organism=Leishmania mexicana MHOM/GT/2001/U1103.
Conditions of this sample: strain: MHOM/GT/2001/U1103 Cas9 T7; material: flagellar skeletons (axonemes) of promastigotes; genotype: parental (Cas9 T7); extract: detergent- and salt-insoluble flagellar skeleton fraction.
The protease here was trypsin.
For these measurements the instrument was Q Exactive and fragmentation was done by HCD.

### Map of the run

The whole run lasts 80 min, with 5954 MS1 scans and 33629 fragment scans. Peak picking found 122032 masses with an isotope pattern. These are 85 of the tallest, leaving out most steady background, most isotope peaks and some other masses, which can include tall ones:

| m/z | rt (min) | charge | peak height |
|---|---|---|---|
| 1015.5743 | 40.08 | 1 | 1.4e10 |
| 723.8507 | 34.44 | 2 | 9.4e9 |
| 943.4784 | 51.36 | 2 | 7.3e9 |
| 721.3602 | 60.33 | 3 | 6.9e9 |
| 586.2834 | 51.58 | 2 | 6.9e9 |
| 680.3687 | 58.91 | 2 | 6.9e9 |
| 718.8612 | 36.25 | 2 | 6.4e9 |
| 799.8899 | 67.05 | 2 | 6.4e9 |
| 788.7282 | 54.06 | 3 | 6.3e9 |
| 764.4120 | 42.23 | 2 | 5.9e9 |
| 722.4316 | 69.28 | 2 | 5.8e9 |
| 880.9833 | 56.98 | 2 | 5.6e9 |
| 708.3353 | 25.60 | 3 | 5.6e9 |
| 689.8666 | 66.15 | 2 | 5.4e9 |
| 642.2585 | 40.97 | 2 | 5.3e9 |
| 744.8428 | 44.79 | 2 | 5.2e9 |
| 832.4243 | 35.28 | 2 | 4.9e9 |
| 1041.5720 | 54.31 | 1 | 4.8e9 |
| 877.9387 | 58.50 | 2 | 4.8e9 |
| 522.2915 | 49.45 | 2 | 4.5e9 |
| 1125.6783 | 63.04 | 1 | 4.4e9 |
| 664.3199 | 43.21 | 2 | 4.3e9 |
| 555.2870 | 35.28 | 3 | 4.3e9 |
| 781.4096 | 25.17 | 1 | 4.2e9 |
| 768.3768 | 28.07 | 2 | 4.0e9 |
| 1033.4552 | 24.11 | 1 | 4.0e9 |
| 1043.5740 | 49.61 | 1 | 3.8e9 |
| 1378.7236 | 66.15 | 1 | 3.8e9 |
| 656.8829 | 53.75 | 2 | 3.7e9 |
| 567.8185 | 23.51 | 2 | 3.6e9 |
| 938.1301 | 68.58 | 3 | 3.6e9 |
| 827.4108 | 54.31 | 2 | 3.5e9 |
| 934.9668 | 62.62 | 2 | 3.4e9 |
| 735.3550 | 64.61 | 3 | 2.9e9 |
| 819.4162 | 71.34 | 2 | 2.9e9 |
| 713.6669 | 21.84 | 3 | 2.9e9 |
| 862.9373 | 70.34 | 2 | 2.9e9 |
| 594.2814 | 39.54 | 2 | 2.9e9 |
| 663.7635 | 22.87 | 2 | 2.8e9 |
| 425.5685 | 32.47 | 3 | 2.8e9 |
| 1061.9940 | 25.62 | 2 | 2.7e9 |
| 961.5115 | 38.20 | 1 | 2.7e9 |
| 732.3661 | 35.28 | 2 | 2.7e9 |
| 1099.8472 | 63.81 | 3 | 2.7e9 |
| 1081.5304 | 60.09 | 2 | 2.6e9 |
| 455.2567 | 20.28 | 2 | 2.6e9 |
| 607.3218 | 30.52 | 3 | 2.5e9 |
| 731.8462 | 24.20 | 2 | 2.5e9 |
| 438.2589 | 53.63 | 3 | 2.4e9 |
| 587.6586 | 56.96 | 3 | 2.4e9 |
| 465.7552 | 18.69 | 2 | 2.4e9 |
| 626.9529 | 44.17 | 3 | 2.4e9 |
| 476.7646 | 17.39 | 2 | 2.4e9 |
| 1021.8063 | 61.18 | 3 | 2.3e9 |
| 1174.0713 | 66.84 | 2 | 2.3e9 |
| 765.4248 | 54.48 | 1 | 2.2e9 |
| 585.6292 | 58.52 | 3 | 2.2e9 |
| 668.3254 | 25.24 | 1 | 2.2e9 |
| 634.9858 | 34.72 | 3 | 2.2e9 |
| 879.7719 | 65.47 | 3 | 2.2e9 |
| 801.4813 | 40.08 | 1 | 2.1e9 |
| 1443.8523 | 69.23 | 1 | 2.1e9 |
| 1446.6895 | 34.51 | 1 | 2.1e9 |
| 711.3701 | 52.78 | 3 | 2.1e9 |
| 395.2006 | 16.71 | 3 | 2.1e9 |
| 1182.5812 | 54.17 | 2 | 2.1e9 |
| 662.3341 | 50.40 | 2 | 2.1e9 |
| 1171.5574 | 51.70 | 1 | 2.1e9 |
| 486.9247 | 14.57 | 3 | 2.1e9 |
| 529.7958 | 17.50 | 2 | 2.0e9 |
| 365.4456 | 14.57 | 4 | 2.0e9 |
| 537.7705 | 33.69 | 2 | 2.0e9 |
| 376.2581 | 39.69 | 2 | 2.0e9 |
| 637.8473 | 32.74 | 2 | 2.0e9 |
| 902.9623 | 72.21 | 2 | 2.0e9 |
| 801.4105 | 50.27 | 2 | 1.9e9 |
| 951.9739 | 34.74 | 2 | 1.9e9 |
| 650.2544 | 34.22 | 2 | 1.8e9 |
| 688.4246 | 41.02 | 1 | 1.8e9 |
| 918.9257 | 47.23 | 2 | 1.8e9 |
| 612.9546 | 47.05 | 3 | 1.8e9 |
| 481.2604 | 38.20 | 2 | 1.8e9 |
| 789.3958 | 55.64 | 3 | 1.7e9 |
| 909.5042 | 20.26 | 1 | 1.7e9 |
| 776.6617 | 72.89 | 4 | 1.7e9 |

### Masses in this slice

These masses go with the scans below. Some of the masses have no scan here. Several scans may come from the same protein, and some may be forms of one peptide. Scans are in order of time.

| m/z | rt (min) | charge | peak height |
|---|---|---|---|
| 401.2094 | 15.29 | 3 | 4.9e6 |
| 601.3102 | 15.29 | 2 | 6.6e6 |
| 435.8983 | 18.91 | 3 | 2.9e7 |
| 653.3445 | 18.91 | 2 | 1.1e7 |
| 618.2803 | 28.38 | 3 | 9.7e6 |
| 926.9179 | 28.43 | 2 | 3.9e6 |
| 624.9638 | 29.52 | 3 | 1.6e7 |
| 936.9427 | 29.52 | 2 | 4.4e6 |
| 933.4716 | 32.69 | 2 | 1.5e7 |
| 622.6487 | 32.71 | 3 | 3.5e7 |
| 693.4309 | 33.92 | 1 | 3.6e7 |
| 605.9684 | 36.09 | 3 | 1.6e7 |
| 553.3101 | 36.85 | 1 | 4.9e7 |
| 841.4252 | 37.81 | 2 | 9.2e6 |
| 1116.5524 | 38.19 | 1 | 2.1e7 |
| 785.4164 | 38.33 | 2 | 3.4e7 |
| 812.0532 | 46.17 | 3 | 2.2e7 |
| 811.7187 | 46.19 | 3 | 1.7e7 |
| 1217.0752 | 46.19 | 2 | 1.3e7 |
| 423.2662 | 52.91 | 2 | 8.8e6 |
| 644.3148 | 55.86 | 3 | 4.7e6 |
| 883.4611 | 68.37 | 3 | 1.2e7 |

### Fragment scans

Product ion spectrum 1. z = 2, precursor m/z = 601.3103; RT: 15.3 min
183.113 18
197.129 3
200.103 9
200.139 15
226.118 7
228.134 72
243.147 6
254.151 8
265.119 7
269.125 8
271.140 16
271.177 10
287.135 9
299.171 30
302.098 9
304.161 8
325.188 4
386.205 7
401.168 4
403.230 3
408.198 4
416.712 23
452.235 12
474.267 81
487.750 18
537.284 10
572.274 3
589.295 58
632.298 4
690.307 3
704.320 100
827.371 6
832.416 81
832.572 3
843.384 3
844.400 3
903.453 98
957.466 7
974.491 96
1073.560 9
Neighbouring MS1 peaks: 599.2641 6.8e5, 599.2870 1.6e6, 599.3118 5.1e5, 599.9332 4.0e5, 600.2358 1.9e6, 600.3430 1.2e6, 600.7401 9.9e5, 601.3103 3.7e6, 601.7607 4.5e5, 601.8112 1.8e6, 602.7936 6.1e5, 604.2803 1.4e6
What each peak is:
* 200.139 = a3
* 228.134 = b3
* 271.177 = a4
* 287.135 = y2-NH3
* 299.171 = b4
* 302.098 = internal-DDA
* 304.161 = y2
* 386.205 = y3-NH3
* 401.168 = internal-DDAV
* 403.230 = y3
* 408.198 = y7-NH3^2+
* 416.712 = y7^2+
* 452.235 = y8^2+
* 474.267 = y4
* 487.750 = y9^2+
* 537.284 = y10^2+
* 589.295 = y5
* 704.320 = y6
* 832.416 = y7
* 903.453 = y8
* 957.466 = y9-NH3
* 974.491 = y9
* 1073.560 = y10
Match: GAVAAKDDAVER (99%)
Source protein: Uncharacterized protein (LMXM_32_2460, E9B485)

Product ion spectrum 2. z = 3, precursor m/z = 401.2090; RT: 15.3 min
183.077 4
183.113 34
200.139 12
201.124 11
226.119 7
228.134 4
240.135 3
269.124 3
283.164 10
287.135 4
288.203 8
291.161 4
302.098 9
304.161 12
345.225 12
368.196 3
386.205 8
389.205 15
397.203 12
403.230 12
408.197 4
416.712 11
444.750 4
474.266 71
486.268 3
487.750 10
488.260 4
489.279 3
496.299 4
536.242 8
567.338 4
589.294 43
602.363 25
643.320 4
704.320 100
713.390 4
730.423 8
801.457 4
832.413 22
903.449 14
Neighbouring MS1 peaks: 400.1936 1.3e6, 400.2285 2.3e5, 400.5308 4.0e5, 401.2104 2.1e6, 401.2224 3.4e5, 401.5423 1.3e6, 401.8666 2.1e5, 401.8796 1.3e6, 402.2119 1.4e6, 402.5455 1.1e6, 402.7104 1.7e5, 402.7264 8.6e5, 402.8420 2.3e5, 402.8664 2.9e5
Same neutral mass as scan 1, in a different charge state and at about the same time. The peaks in common include that scan's y3, y4, y5, y6, y7, y7^2+, y8 and y9^2+.
What each peak is:
* 200.139 = a3
* 228.134 = b3
* 287.135 = y2-NH3
* 302.098 = internal-DDA
* 304.161 = y2
* 386.205 = y3-NH3
* 403.230 = y3
* 408.197 = y7-NH3^2+
* 416.712 = y7^2+
* 474.266 = y4
* 487.750 = y9^2+
* 589.294 = y5
* 704.320 = y6
* 832.413 = y7
* 903.449 = y8
Match: GAVAAKDDAVER (99%)
Source protein: Uncharacterized protein (LMXM_32_2460, E9B485)

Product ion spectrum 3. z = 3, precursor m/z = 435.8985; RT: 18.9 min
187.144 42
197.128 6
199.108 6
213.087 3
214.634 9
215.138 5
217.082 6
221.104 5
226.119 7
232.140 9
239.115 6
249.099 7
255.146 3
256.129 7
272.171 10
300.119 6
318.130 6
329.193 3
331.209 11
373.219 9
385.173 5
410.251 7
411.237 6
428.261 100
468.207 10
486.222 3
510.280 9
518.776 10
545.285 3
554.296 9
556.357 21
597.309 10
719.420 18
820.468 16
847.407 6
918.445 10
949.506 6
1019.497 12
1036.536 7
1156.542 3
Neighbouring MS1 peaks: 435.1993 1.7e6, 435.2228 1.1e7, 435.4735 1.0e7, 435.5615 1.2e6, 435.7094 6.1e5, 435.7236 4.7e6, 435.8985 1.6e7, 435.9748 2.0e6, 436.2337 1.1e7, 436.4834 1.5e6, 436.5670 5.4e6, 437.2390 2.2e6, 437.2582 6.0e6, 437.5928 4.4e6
What each peak is:
* 197.128 = internal-PV
* 199.108 = b2
* 214.634 = y4^2+
* 217.082 = internal-SE
* 232.140 = y2
* 256.129 = internal-PAS
* 300.119 = internal-SET-H2O
* 318.130 = internal-SET
* 331.209 = y3
* 385.173 = internal-PASE
* 410.251 = y4-H2O
* 411.237 = y4-NH3
* 428.261 = y4
* 468.207 = b5-H2O
* 486.222 = b5
* 518.776 = y9^2+
* 545.285 = y10-H2O^2+
* 554.296 = y10^2+
* 556.357 = y5
* 719.420 = y6
* 820.468 = y7
* 949.506 = y8
* 1036.536 = y9
Match: TPASETYKPVGR (99%)
Source protein: Uncharacterized protein (LMXM_32_2460, E9B485)
Likely also present: TIAAPQHTASYSHTPR, 4+, precursor 435.22. Ions: b2 215.138, y2 272.171, y3 373.219, y4 510.280, y5 597.309, y7 847.407, y8 918.445, y9 1019.497, y10 1156.542

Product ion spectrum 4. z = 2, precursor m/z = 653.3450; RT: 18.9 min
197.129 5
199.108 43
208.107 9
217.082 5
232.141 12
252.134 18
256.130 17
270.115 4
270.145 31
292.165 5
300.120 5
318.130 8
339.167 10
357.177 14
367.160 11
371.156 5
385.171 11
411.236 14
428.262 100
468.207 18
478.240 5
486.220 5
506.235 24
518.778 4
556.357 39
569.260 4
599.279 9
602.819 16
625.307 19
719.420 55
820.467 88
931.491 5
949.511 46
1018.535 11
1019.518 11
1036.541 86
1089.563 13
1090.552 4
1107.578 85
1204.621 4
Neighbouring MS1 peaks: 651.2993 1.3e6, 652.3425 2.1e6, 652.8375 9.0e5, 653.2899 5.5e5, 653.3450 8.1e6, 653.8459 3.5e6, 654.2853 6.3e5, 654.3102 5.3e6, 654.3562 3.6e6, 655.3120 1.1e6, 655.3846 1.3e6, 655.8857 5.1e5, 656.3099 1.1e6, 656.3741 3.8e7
The same neutral mass as scan 3, in a different charge state and at about the same time. Shared peaks include that scan's y2, y4, y5, y6, y7, y8, y9 and y9^2+.
What each peak is:
* 197.129 = internal-PV
* 199.108 = b2
* 217.082 = internal-SE
* 232.141 = y2
* 252.134 = b3-H2O
* 256.130 = internal-PAS
* 270.145 = b3
* 292.165 = internal-YK
* 300.120 = internal-SET-H2O
* 318.130 = internal-SET
* 339.167 = b4-H2O
* 357.177 = b4
* 385.171 = internal-PASE
* 411.236 = y4-NH3
* 428.262 = y4
* 468.207 = b5-H2O
* 486.220 = b5
* 518.778 = y9^2+
* 556.357 = y5
* 569.260 = b6-H2O
* 602.819 = y11^2+
* 719.420 = y6
* 820.467 = y7
* 931.491 = y8-H2O
* 949.511 = y8
* 1018.535 = y9-H2O
* 1019.518 = y9-NH3
* 1036.541 = y9
* 1089.563 = y10-H2O
* 1090.552 = y10-NH3
* 1107.578 = y10
* 1204.621 = y11
Match: TPASETYKPVGR (99%)
Source protein: Uncharacterized protein (LMXM_32_2460, E9B485)

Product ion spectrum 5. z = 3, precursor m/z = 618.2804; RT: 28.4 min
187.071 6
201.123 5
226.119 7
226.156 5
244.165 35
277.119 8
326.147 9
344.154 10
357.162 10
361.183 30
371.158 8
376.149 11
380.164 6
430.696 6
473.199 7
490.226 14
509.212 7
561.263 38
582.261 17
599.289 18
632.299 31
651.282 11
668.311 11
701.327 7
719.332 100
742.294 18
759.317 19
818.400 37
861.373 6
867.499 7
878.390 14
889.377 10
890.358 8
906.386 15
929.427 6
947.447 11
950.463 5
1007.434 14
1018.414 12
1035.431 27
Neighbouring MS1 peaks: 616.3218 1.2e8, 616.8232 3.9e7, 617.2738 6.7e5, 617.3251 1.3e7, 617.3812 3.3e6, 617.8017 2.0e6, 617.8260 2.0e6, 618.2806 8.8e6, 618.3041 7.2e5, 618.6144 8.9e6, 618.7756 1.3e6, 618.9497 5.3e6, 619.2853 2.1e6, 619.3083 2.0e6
What each peak is:
* 187.071 = internal-GE
* 277.119 = internal-FE
* 344.154 = y3-NH3
* 361.183 = y3
* 371.158 = b6-H2O^2+
* 380.164 = b6^2+
* 473.199 = y4-NH3
* 490.226 = y4
* 509.212 = b8-H2O^2+
* 561.263 = y5
* 582.261 = b5-NH3
* 599.289 = b5
* 632.299 = y6
* 701.327 = y7-H2O
* 719.332 = y7
* 742.294 = b6-NH3
* 759.317 = b6
* 818.400 = y8
* 878.390 = a7
* 906.386 = b7
* 929.427 = y9-H2O
* 947.447 = y9
* 1007.434 = a8
* 1018.414 = b8-NH3
* 1035.431 = b8
Match: QQRGEC[Carbamidomethyl]FEVSAAEGER (99%)
Source protein: Uncharacterized protein (LMXM_32_2460, E9B485)

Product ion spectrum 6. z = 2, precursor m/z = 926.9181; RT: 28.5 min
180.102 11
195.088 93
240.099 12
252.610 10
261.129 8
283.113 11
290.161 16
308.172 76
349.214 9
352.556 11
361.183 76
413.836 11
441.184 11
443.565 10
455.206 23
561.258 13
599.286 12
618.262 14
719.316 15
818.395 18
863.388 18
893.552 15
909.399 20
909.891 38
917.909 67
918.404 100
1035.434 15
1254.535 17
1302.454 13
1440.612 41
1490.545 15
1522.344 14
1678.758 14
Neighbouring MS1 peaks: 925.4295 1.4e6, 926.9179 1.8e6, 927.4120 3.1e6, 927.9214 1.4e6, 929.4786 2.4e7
The same neutral mass as scan 5, at another charge and at about the same time. The peaks in common include scan 5's b5, b8, y3, y5, y7 and y8.
What each peak is:
* 240.099 = b2-NH3
* 361.183 = y3
* 561.258 = y5
* 599.286 = b5
* 719.316 = y7
* 818.395 = y8
* 917.909 = precursor-H2O^2+
* 918.404 = precursor-NH3^2+
* 1035.434 = b8
* 1254.535 = y11
* 1440.612 = y13
Match: QQRGEC[Carbamidomethyl]FEVSAAEGER (90%)
Source protein: Uncharacterized protein (LMXM_32_2460, E9B485)

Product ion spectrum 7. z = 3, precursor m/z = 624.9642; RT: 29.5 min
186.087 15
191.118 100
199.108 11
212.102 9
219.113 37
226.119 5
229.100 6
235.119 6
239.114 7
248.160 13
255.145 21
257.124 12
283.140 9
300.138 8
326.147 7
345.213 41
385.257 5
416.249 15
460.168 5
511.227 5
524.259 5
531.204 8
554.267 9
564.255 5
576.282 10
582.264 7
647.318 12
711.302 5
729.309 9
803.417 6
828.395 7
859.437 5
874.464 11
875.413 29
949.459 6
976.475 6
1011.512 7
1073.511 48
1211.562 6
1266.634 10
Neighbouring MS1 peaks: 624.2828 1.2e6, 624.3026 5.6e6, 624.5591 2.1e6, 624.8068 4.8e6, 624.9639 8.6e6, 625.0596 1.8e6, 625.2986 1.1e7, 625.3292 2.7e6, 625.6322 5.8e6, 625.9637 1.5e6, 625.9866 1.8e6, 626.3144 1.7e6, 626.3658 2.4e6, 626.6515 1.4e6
What each peak is:
* 186.087 = internal-AN
* 191.118 = a2
* 199.108 = internal-PT
* 219.113 = b2
* 229.100 = internal-PM
* 235.119 = internal-HP
* 239.114 = internal-TH
* 248.160 = y2
* 257.124 = internal-ANA
* 300.138 = internal-PMA
* 326.147 = internal-STH
* 345.213 = y3
* 416.249 = y4
* 460.168 = internal-PMAC[Carbamidomethyl]
* 531.204 = internal-PMAC[Carbamidomethyl]A
* 576.282 = y5
* 647.318 = y6
* 875.413 = y8
* 1073.511 = y10
Match: AFANASTHPTPMAC[Carbamidomethyl]APTK (99%)
Source protein: Uncharacterized protein (LMXM_32_2460, E9B485)

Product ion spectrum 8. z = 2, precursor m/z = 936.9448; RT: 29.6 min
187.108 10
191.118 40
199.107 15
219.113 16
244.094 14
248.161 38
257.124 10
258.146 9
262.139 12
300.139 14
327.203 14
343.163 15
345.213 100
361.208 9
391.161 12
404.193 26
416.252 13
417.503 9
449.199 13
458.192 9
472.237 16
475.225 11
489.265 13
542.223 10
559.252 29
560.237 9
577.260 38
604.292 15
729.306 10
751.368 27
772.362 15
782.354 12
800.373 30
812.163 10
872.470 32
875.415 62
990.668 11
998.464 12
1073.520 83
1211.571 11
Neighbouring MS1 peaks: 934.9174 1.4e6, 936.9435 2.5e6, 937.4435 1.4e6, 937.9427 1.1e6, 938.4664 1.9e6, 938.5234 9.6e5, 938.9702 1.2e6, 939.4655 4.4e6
Same neutral mass as scan 7, at another charge and at about the same time. The peaks in common include scan 7's b2, y2, y3, y4, y8 and y10.
What each peak is:
* 191.118 = a2
* 199.107 = internal-PT
* 219.113 = b2
* 248.161 = y2
* 257.124 = internal-ANA
* 300.139 = internal-PMA
* 327.203 = y3-H2O
* 345.213 = y3
* 404.193 = b4
* 416.252 = y4
* 475.225 = b5
* 559.252 = y5-NH3
* 729.306 = b14^2+
* 782.354 = b8-H2O
* 800.373 = b8
* 875.415 = y8
* 998.464 = b10
* 1073.520 = y10
Match: AFANASTHPTPMAC[Carbamidomethyl]APTK (90%)
Source protein: Uncharacterized protein (LMXM_32_2460, E9B485)

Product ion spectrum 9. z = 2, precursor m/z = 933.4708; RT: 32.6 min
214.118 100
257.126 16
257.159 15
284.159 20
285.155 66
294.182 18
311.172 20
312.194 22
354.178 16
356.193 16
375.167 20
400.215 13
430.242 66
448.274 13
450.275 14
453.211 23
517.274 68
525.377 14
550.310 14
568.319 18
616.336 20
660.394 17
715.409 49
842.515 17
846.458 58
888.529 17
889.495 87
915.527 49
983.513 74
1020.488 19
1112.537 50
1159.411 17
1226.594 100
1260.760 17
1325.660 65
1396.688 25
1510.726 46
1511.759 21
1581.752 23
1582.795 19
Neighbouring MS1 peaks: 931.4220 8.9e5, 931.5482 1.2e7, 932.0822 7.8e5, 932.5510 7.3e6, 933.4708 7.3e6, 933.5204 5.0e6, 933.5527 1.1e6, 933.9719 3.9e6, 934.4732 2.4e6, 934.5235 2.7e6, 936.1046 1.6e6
What each peak is:
* 214.118 = b3
* 257.126 = internal-AAN
* 257.159 = a4
* 284.159 = internal-VSP
* 285.155 = b4
* 356.193 = b5
* 430.242 = y4
* 453.211 = b6-NH3
* 517.274 = y5
* 616.336 = y6
* 715.409 = y7
* 846.458 = y8
* 983.513 = y9
* 1020.488 = b11
* 1112.537 = y10
* 1226.594 = y11
* 1325.660 = y12
* 1396.688 = y13
* 1510.726 = y14
* 1581.752 = y15
Match: AAAAANAVNEHMVVSPASR (99%)
Source protein: Uncharacterized protein (LMXM_32_2460, E9B485)

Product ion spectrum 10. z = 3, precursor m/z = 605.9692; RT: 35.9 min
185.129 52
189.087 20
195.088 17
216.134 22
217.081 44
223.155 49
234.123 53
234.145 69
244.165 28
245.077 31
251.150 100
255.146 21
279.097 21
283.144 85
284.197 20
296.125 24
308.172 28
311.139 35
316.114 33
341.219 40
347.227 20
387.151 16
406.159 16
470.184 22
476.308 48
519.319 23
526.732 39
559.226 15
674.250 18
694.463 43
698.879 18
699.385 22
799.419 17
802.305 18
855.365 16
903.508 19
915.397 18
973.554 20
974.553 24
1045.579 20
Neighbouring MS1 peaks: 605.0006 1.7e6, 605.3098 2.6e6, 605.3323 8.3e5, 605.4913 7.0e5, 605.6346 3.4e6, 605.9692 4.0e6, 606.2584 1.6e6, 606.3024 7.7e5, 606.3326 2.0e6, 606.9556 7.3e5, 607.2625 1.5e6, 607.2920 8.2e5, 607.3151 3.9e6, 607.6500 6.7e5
What each peak is:
* 216.134 = y2-H2O
* 223.155 = a2
* 234.145 = y2
* 251.150 = b2
* 308.172 = b3
* 347.227 = y3
* 519.319 = y5
* 526.732 = b9^2+
Match: LHGYNSHDQLMTALSK as its M+1 isotope (85%); other (15%)
Source protein: Uncharacterized protein (LMXM_32_2460, E9B485)

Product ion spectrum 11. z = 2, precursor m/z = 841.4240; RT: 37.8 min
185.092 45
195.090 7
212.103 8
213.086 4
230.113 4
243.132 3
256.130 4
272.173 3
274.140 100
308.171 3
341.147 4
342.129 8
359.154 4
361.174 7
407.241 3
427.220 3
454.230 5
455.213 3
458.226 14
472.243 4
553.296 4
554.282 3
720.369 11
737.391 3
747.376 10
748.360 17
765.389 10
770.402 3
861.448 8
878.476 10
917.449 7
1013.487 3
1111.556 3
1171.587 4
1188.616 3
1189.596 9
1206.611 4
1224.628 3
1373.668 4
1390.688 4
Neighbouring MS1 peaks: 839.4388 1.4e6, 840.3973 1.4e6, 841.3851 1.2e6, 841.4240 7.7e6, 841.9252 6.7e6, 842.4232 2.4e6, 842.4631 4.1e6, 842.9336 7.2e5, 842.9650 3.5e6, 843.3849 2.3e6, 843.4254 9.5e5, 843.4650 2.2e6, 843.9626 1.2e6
What each peak is:
* 185.092 = internal-SP
* 195.090 = internal-GH
* 212.103 = b2-H2O
* 213.086 = b2-NH3
* 230.113 = b2
* 243.132 = internal-EL
* 256.130 = y3-H2O
* 274.140 = y3
* 308.171 = internal-GHI
* 341.147 = b3-H2O
* 342.129 = b3-NH3
* 359.154 = b3
* 361.174 = y4
* 407.241 = internal-LVGH
* 454.230 = b4-H2O
* 455.213 = b4-NH3
* 458.226 = y5
* 472.243 = b4
* 553.296 = b5-H2O
* 554.282 = b5-NH3
* 737.391 = a7
* 747.376 = b7-H2O
* 748.360 = b7-NH3
* 765.389 = b7
* 861.448 = b8-NH3
* 878.476 = b8
* 917.449 = y10
* 1111.556 = y12
* 1206.611 = b12-H2O
* 1224.628 = b12
* 1390.688 = b14-H2O
Match: QTELVGHIGTTSPSPSA (99%)
Source protein: Uncharacterized protein (LMXM_32_2460, E9B485)

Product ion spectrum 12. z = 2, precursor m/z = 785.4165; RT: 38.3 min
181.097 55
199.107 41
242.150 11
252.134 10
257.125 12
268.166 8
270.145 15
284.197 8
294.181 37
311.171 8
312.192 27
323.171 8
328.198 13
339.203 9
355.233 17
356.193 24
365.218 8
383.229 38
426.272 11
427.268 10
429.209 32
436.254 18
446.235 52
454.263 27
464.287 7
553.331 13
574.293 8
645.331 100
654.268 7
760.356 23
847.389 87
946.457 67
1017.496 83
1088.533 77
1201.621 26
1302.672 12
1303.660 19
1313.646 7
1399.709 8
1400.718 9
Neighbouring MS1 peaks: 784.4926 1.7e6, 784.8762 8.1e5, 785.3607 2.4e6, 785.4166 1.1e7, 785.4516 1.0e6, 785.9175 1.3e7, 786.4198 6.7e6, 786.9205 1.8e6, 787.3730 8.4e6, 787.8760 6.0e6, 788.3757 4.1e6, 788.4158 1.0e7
What each peak is:
* 181.097 = internal-PT-H2O
* 199.107 = internal-PT
* 242.150 = internal-AAV
* 252.134 = internal-APT-H2O
* 268.166 = b3
* 270.145 = internal-APT
* 294.181 = internal-PTL-H2O
* 312.192 = internal-PTL
* 355.233 = internal-LAAV
* 383.229 = internal-APTL
* 429.209 = y4-NH3
* 446.235 = y4
* 454.263 = internal-PTLAA
* 464.287 = b5-H2O
* 553.331 = b6
* 574.293 = y5
* 645.331 = y6
* 760.356 = y7
* 847.389 = y8
* 946.457 = y9
* 1017.496 = y10
* 1088.533 = y11
* 1201.621 = y12
* 1302.672 = y13
* 1399.709 = y14
* 1400.718 = y14 iso1
Match: VAPTLAAVSDAQPSSR (99%)
Source protein: Uncharacterized protein (LMXM_32_2460, E9B485)

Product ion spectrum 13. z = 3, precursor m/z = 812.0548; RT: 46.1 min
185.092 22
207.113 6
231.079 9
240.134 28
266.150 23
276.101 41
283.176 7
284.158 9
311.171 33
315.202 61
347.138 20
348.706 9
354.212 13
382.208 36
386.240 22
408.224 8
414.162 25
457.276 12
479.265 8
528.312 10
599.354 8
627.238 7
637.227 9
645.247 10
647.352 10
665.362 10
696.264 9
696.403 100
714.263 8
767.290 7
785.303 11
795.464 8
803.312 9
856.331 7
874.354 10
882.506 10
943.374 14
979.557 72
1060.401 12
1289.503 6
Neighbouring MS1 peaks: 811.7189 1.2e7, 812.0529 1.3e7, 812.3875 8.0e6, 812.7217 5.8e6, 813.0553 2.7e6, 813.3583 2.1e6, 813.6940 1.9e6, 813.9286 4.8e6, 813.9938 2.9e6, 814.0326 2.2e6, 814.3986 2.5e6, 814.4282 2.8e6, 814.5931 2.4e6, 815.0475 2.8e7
What each peak is:
* 185.092 = internal-PS
* 240.134 = internal-PAA
* 266.150 = internal-PSV-H2O
* 276.101 = b3
* 284.158 = internal-PSV
* 311.171 = internal-PAAA
* 315.202 = y3
* 347.138 = b4
* 348.706 = y8^2+
* 382.208 = internal-PAAAA
* 386.240 = y4
* 414.162 = internal-PSGGD
* 457.276 = y5
* 528.312 = y6
* 599.354 = y7
* 696.403 = y8
* 795.464 = y9
* 882.506 = y10
* 979.557 = y11
* 1060.401 = b13-H2O
* 1289.503 = b16-H2O
Match: SGMAPSGGDSGSSAASFPSVPAAAAPAK as its M+1 isotope (90%)
Source protein: Uncharacterized protein (LMXM_32_2460, E9B485)

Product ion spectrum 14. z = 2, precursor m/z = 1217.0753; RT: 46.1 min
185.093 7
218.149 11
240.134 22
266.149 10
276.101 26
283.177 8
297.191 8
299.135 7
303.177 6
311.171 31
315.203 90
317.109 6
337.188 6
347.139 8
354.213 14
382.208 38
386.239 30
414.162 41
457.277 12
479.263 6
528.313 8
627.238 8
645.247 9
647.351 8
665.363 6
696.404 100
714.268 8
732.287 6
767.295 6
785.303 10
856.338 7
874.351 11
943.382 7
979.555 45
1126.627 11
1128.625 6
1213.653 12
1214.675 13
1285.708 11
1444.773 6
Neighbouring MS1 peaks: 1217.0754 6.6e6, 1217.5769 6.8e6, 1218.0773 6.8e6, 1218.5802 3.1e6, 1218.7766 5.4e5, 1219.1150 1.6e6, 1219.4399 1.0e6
What each peak is:
* 185.093 = internal-PS
* 218.149 = y2
* 240.134 = internal-PAA
* 276.101 = b3
* 297.191 = y3-H2O
* 299.135 = internal-PSGG
* 311.171 = internal-PAAA
* 315.203 = y3
* 317.109 = internal-SGGD
* 347.139 = b4
* 382.208 = internal-PAAAA
* 386.239 = y4
* 414.162 = internal-PSGGD
* 457.277 = y5
* 479.263 = internal-PAAAAP
* 528.313 = y6
* 696.404 = y8
* 979.555 = y11
* 1126.627 = y12
* 1213.653 = y13
Match: SGMAPSGGDSGSSAASFPSVPAAAAPAK (90%)
Source protein: Uncharacterized protein (LMXM_32_2460, E9B485)

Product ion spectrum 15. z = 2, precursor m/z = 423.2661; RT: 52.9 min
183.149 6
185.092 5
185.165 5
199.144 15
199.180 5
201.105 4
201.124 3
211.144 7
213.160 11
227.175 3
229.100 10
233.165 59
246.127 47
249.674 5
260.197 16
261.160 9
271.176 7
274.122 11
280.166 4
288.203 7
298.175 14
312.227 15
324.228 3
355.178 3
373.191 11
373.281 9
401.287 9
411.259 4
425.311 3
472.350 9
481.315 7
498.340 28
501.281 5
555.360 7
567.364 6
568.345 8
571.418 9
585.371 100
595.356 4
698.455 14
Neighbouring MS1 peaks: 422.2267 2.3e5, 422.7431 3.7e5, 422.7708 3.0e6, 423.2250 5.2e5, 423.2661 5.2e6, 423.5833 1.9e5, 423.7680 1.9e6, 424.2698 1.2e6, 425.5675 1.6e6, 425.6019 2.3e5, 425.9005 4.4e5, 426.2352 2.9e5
What each peak is:
* 183.149 = internal-PL-CO
* 185.092 = internal-SP
* 199.180 = internal-LL-CO
* 201.124 = internal-IS
* 211.144 = internal-PL
* 227.175 = internal-LL
* 233.165 = a2
* 249.674 = y4^2+
* 261.160 = b2
* 271.176 = y2-NH3
* 280.166 = internal-ISP-H2O
* 288.203 = y2
* 298.175 = internal-ISP
* 324.228 = internal-PLL
* 401.287 = y3
* 411.259 = internal-ISPL
* 481.315 = y4-NH3
* 498.340 = y4
* 567.364 = y5-H2O
* 568.345 = y5-NH3
* 585.371 = y5
* 698.455 = y6
Match: FISPLLR (99%)
Source protein: Uncharacterized protein (LMXM_32_2460, E9B485)

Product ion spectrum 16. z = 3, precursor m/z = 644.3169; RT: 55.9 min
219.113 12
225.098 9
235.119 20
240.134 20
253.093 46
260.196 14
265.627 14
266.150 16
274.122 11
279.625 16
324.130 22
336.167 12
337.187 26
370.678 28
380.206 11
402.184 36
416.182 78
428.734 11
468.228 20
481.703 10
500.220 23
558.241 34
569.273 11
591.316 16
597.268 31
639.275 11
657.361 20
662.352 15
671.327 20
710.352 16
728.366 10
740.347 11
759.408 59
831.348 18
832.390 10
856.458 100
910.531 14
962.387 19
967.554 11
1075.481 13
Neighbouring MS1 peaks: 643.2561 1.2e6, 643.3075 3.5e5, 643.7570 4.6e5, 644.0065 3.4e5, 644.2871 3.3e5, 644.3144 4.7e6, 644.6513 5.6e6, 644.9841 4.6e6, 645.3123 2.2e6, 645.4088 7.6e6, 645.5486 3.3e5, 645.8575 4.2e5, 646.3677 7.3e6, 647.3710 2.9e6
What each peak is:
* 225.098 = a2
* 235.119 = internal-PH
* 240.134 = internal-PAA
* 253.093 = b2
* 260.196 = y2
* 266.150 = internal-PPA
* 274.122 = internal-LC[Carbamidomethyl]
* 279.625 = b5^2+
* 324.130 = b3
* 336.167 = b6^2+
* 337.187 = internal-PPAA
* 380.206 = y7^2+
* 416.182 = b7^2+
* 428.734 = y8^2+
* 468.228 = internal-PPAAM
* 481.703 = b8^2+
* 500.220 = internal-PAAME
* 558.241 = b5
* 591.316 = y5
* 597.268 = internal-PPAAME
* 639.275 = internal-PHLC[Carbamidomethyl]M
* 662.352 = y6
* 671.327 = b6
* 759.408 = y7
* 831.348 = b7
* 856.458 = y8
* 1075.481 = b9
Match: DHAPHLC[Carbamidomethyl]MLPPAAMELK (99%)
Source protein: Uncharacterized protein (LMXM_32_2460, E9B485)

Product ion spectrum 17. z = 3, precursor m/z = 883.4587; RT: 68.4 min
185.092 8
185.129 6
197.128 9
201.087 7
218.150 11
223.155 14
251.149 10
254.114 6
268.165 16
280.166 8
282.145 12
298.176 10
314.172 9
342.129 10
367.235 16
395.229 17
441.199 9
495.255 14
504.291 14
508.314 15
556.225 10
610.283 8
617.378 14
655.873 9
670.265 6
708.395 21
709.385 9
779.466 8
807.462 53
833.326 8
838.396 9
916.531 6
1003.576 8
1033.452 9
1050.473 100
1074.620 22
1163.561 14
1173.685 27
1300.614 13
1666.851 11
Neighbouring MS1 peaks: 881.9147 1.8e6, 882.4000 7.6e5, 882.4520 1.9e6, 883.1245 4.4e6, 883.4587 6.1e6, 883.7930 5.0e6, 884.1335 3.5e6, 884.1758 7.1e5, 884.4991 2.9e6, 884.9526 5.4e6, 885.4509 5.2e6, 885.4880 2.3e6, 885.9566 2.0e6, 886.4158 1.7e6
What each peak is:
* 218.150 = y2
* 254.114 = b3-H2O
* 268.165 = internal-PVA
* 280.166 = internal-PSL-H2O
* 282.145 = internal-SPP
* 298.176 = internal-PSL
* 314.172 = internal-IAE
* 342.129 = internal-PDE
* 367.235 = internal-VPVA
* 395.229 = internal-PPSL
* 441.199 = internal-PDEV
* 495.255 = y4
* 504.291 = internal-PVAVH
* 508.314 = internal-PPSLI
* 556.225 = internal-PDEVD
* 610.283 = y5
* 617.378 = internal-PVAVHI
* 670.265 = internal-PDEVDN
* 838.396 = y7
* 1033.452 = y9-NH3
* 1050.473 = y9
* 1163.561 = y10
* 1300.614 = y11
* 1666.851 = y15
Match: SSPPSLIAEVPVAVHIPDEVDNYAK as its M+1 isotope (90%)
Source protein: Uncharacterized protein (LMXM_32_2460, E9B485)

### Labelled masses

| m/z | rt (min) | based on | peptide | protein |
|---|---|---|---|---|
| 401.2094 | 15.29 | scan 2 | GAVAAKDDAVER | Uncharacterized protein (E9B485) |
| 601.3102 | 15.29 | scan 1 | GAVAAKDDAVER | Uncharacterized protein (E9B485) |
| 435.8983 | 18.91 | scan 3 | TPASETYKPVGR | Uncharacterized protein (E9B485) |
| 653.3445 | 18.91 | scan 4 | TPASETYKPVGR | Uncharacterized protein (E9B485) |
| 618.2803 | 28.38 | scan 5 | QQRGEC[Carbamidomethyl]FEVSAAEGER | Uncharacterized protein (E9B485) |
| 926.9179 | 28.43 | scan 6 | QQRGEC[Carbamidomethyl]FEVSAAEGER | Uncharacterized protein (E9B485) |
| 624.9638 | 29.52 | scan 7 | AFANASTHPTPMAC[Carbamidomethyl]APTK | Uncharacterized protein (E9B485) |
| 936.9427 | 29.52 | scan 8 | AFANASTHPTPMAC[Carbamidomethyl]APTK | Uncharacterized protein (E9B485) |
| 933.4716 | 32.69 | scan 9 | AAAAANAVNEHMVVSPASR | Uncharacterized protein (E9B485) |
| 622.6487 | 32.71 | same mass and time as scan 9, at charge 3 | AAAAANAVNEHMVVSPASR | Uncharacterized protein (E9B485) |
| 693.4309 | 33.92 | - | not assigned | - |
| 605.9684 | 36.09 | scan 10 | LHGYNSHDQLMTALSK as its M+1 isotope | Uncharacterized protein (E9B485) |
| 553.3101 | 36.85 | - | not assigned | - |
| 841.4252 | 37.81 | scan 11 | QTELVGHIGTTSPSPSA | Uncharacterized protein (E9B485) |
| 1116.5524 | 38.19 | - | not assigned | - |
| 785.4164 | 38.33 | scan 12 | VAPTLAAVSDAQPSSR | Uncharacterized protein (E9B485) |
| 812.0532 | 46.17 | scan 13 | SGMAPSGGDSGSSAASFPSVPAAAAPAK as its M+1 isotope | Uncharacterized protein (E9B485) |
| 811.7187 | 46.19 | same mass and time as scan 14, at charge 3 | SGMAPSGGDSGSSAASFPSVPAAAAPAK | Uncharacterized protein (E9B485) |
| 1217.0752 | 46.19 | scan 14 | SGMAPSGGDSGSSAASFPSVPAAAAPAK | Uncharacterized protein (E9B485) |
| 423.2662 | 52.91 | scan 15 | FISPLLR | Uncharacterized protein (E9B485) |
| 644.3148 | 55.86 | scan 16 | DHAPHLC[Carbamidomethyl]MLPPAAMELK | Uncharacterized protein (E9B485) |
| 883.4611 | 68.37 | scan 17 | SSPPSLIAEVPVAVHIPDEVDNYAK as its M+1 isotope | Uncharacterized protein (E9B485) |

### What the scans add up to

- Scans 1, 2, 3, 4, 5, 6, 7, 8, 9, 10, 11, 12, 13, 14, 15, 16 and 17: 12 peptides of Uncharacterized protein (LMXM_32_2460, E9B485). These scans cover residues 351-366, 405-420, 473-531, 563-574, 644-668, 767-782, 842-858, 934-951, 973-979 and 1030-1046 of its 1052 residues.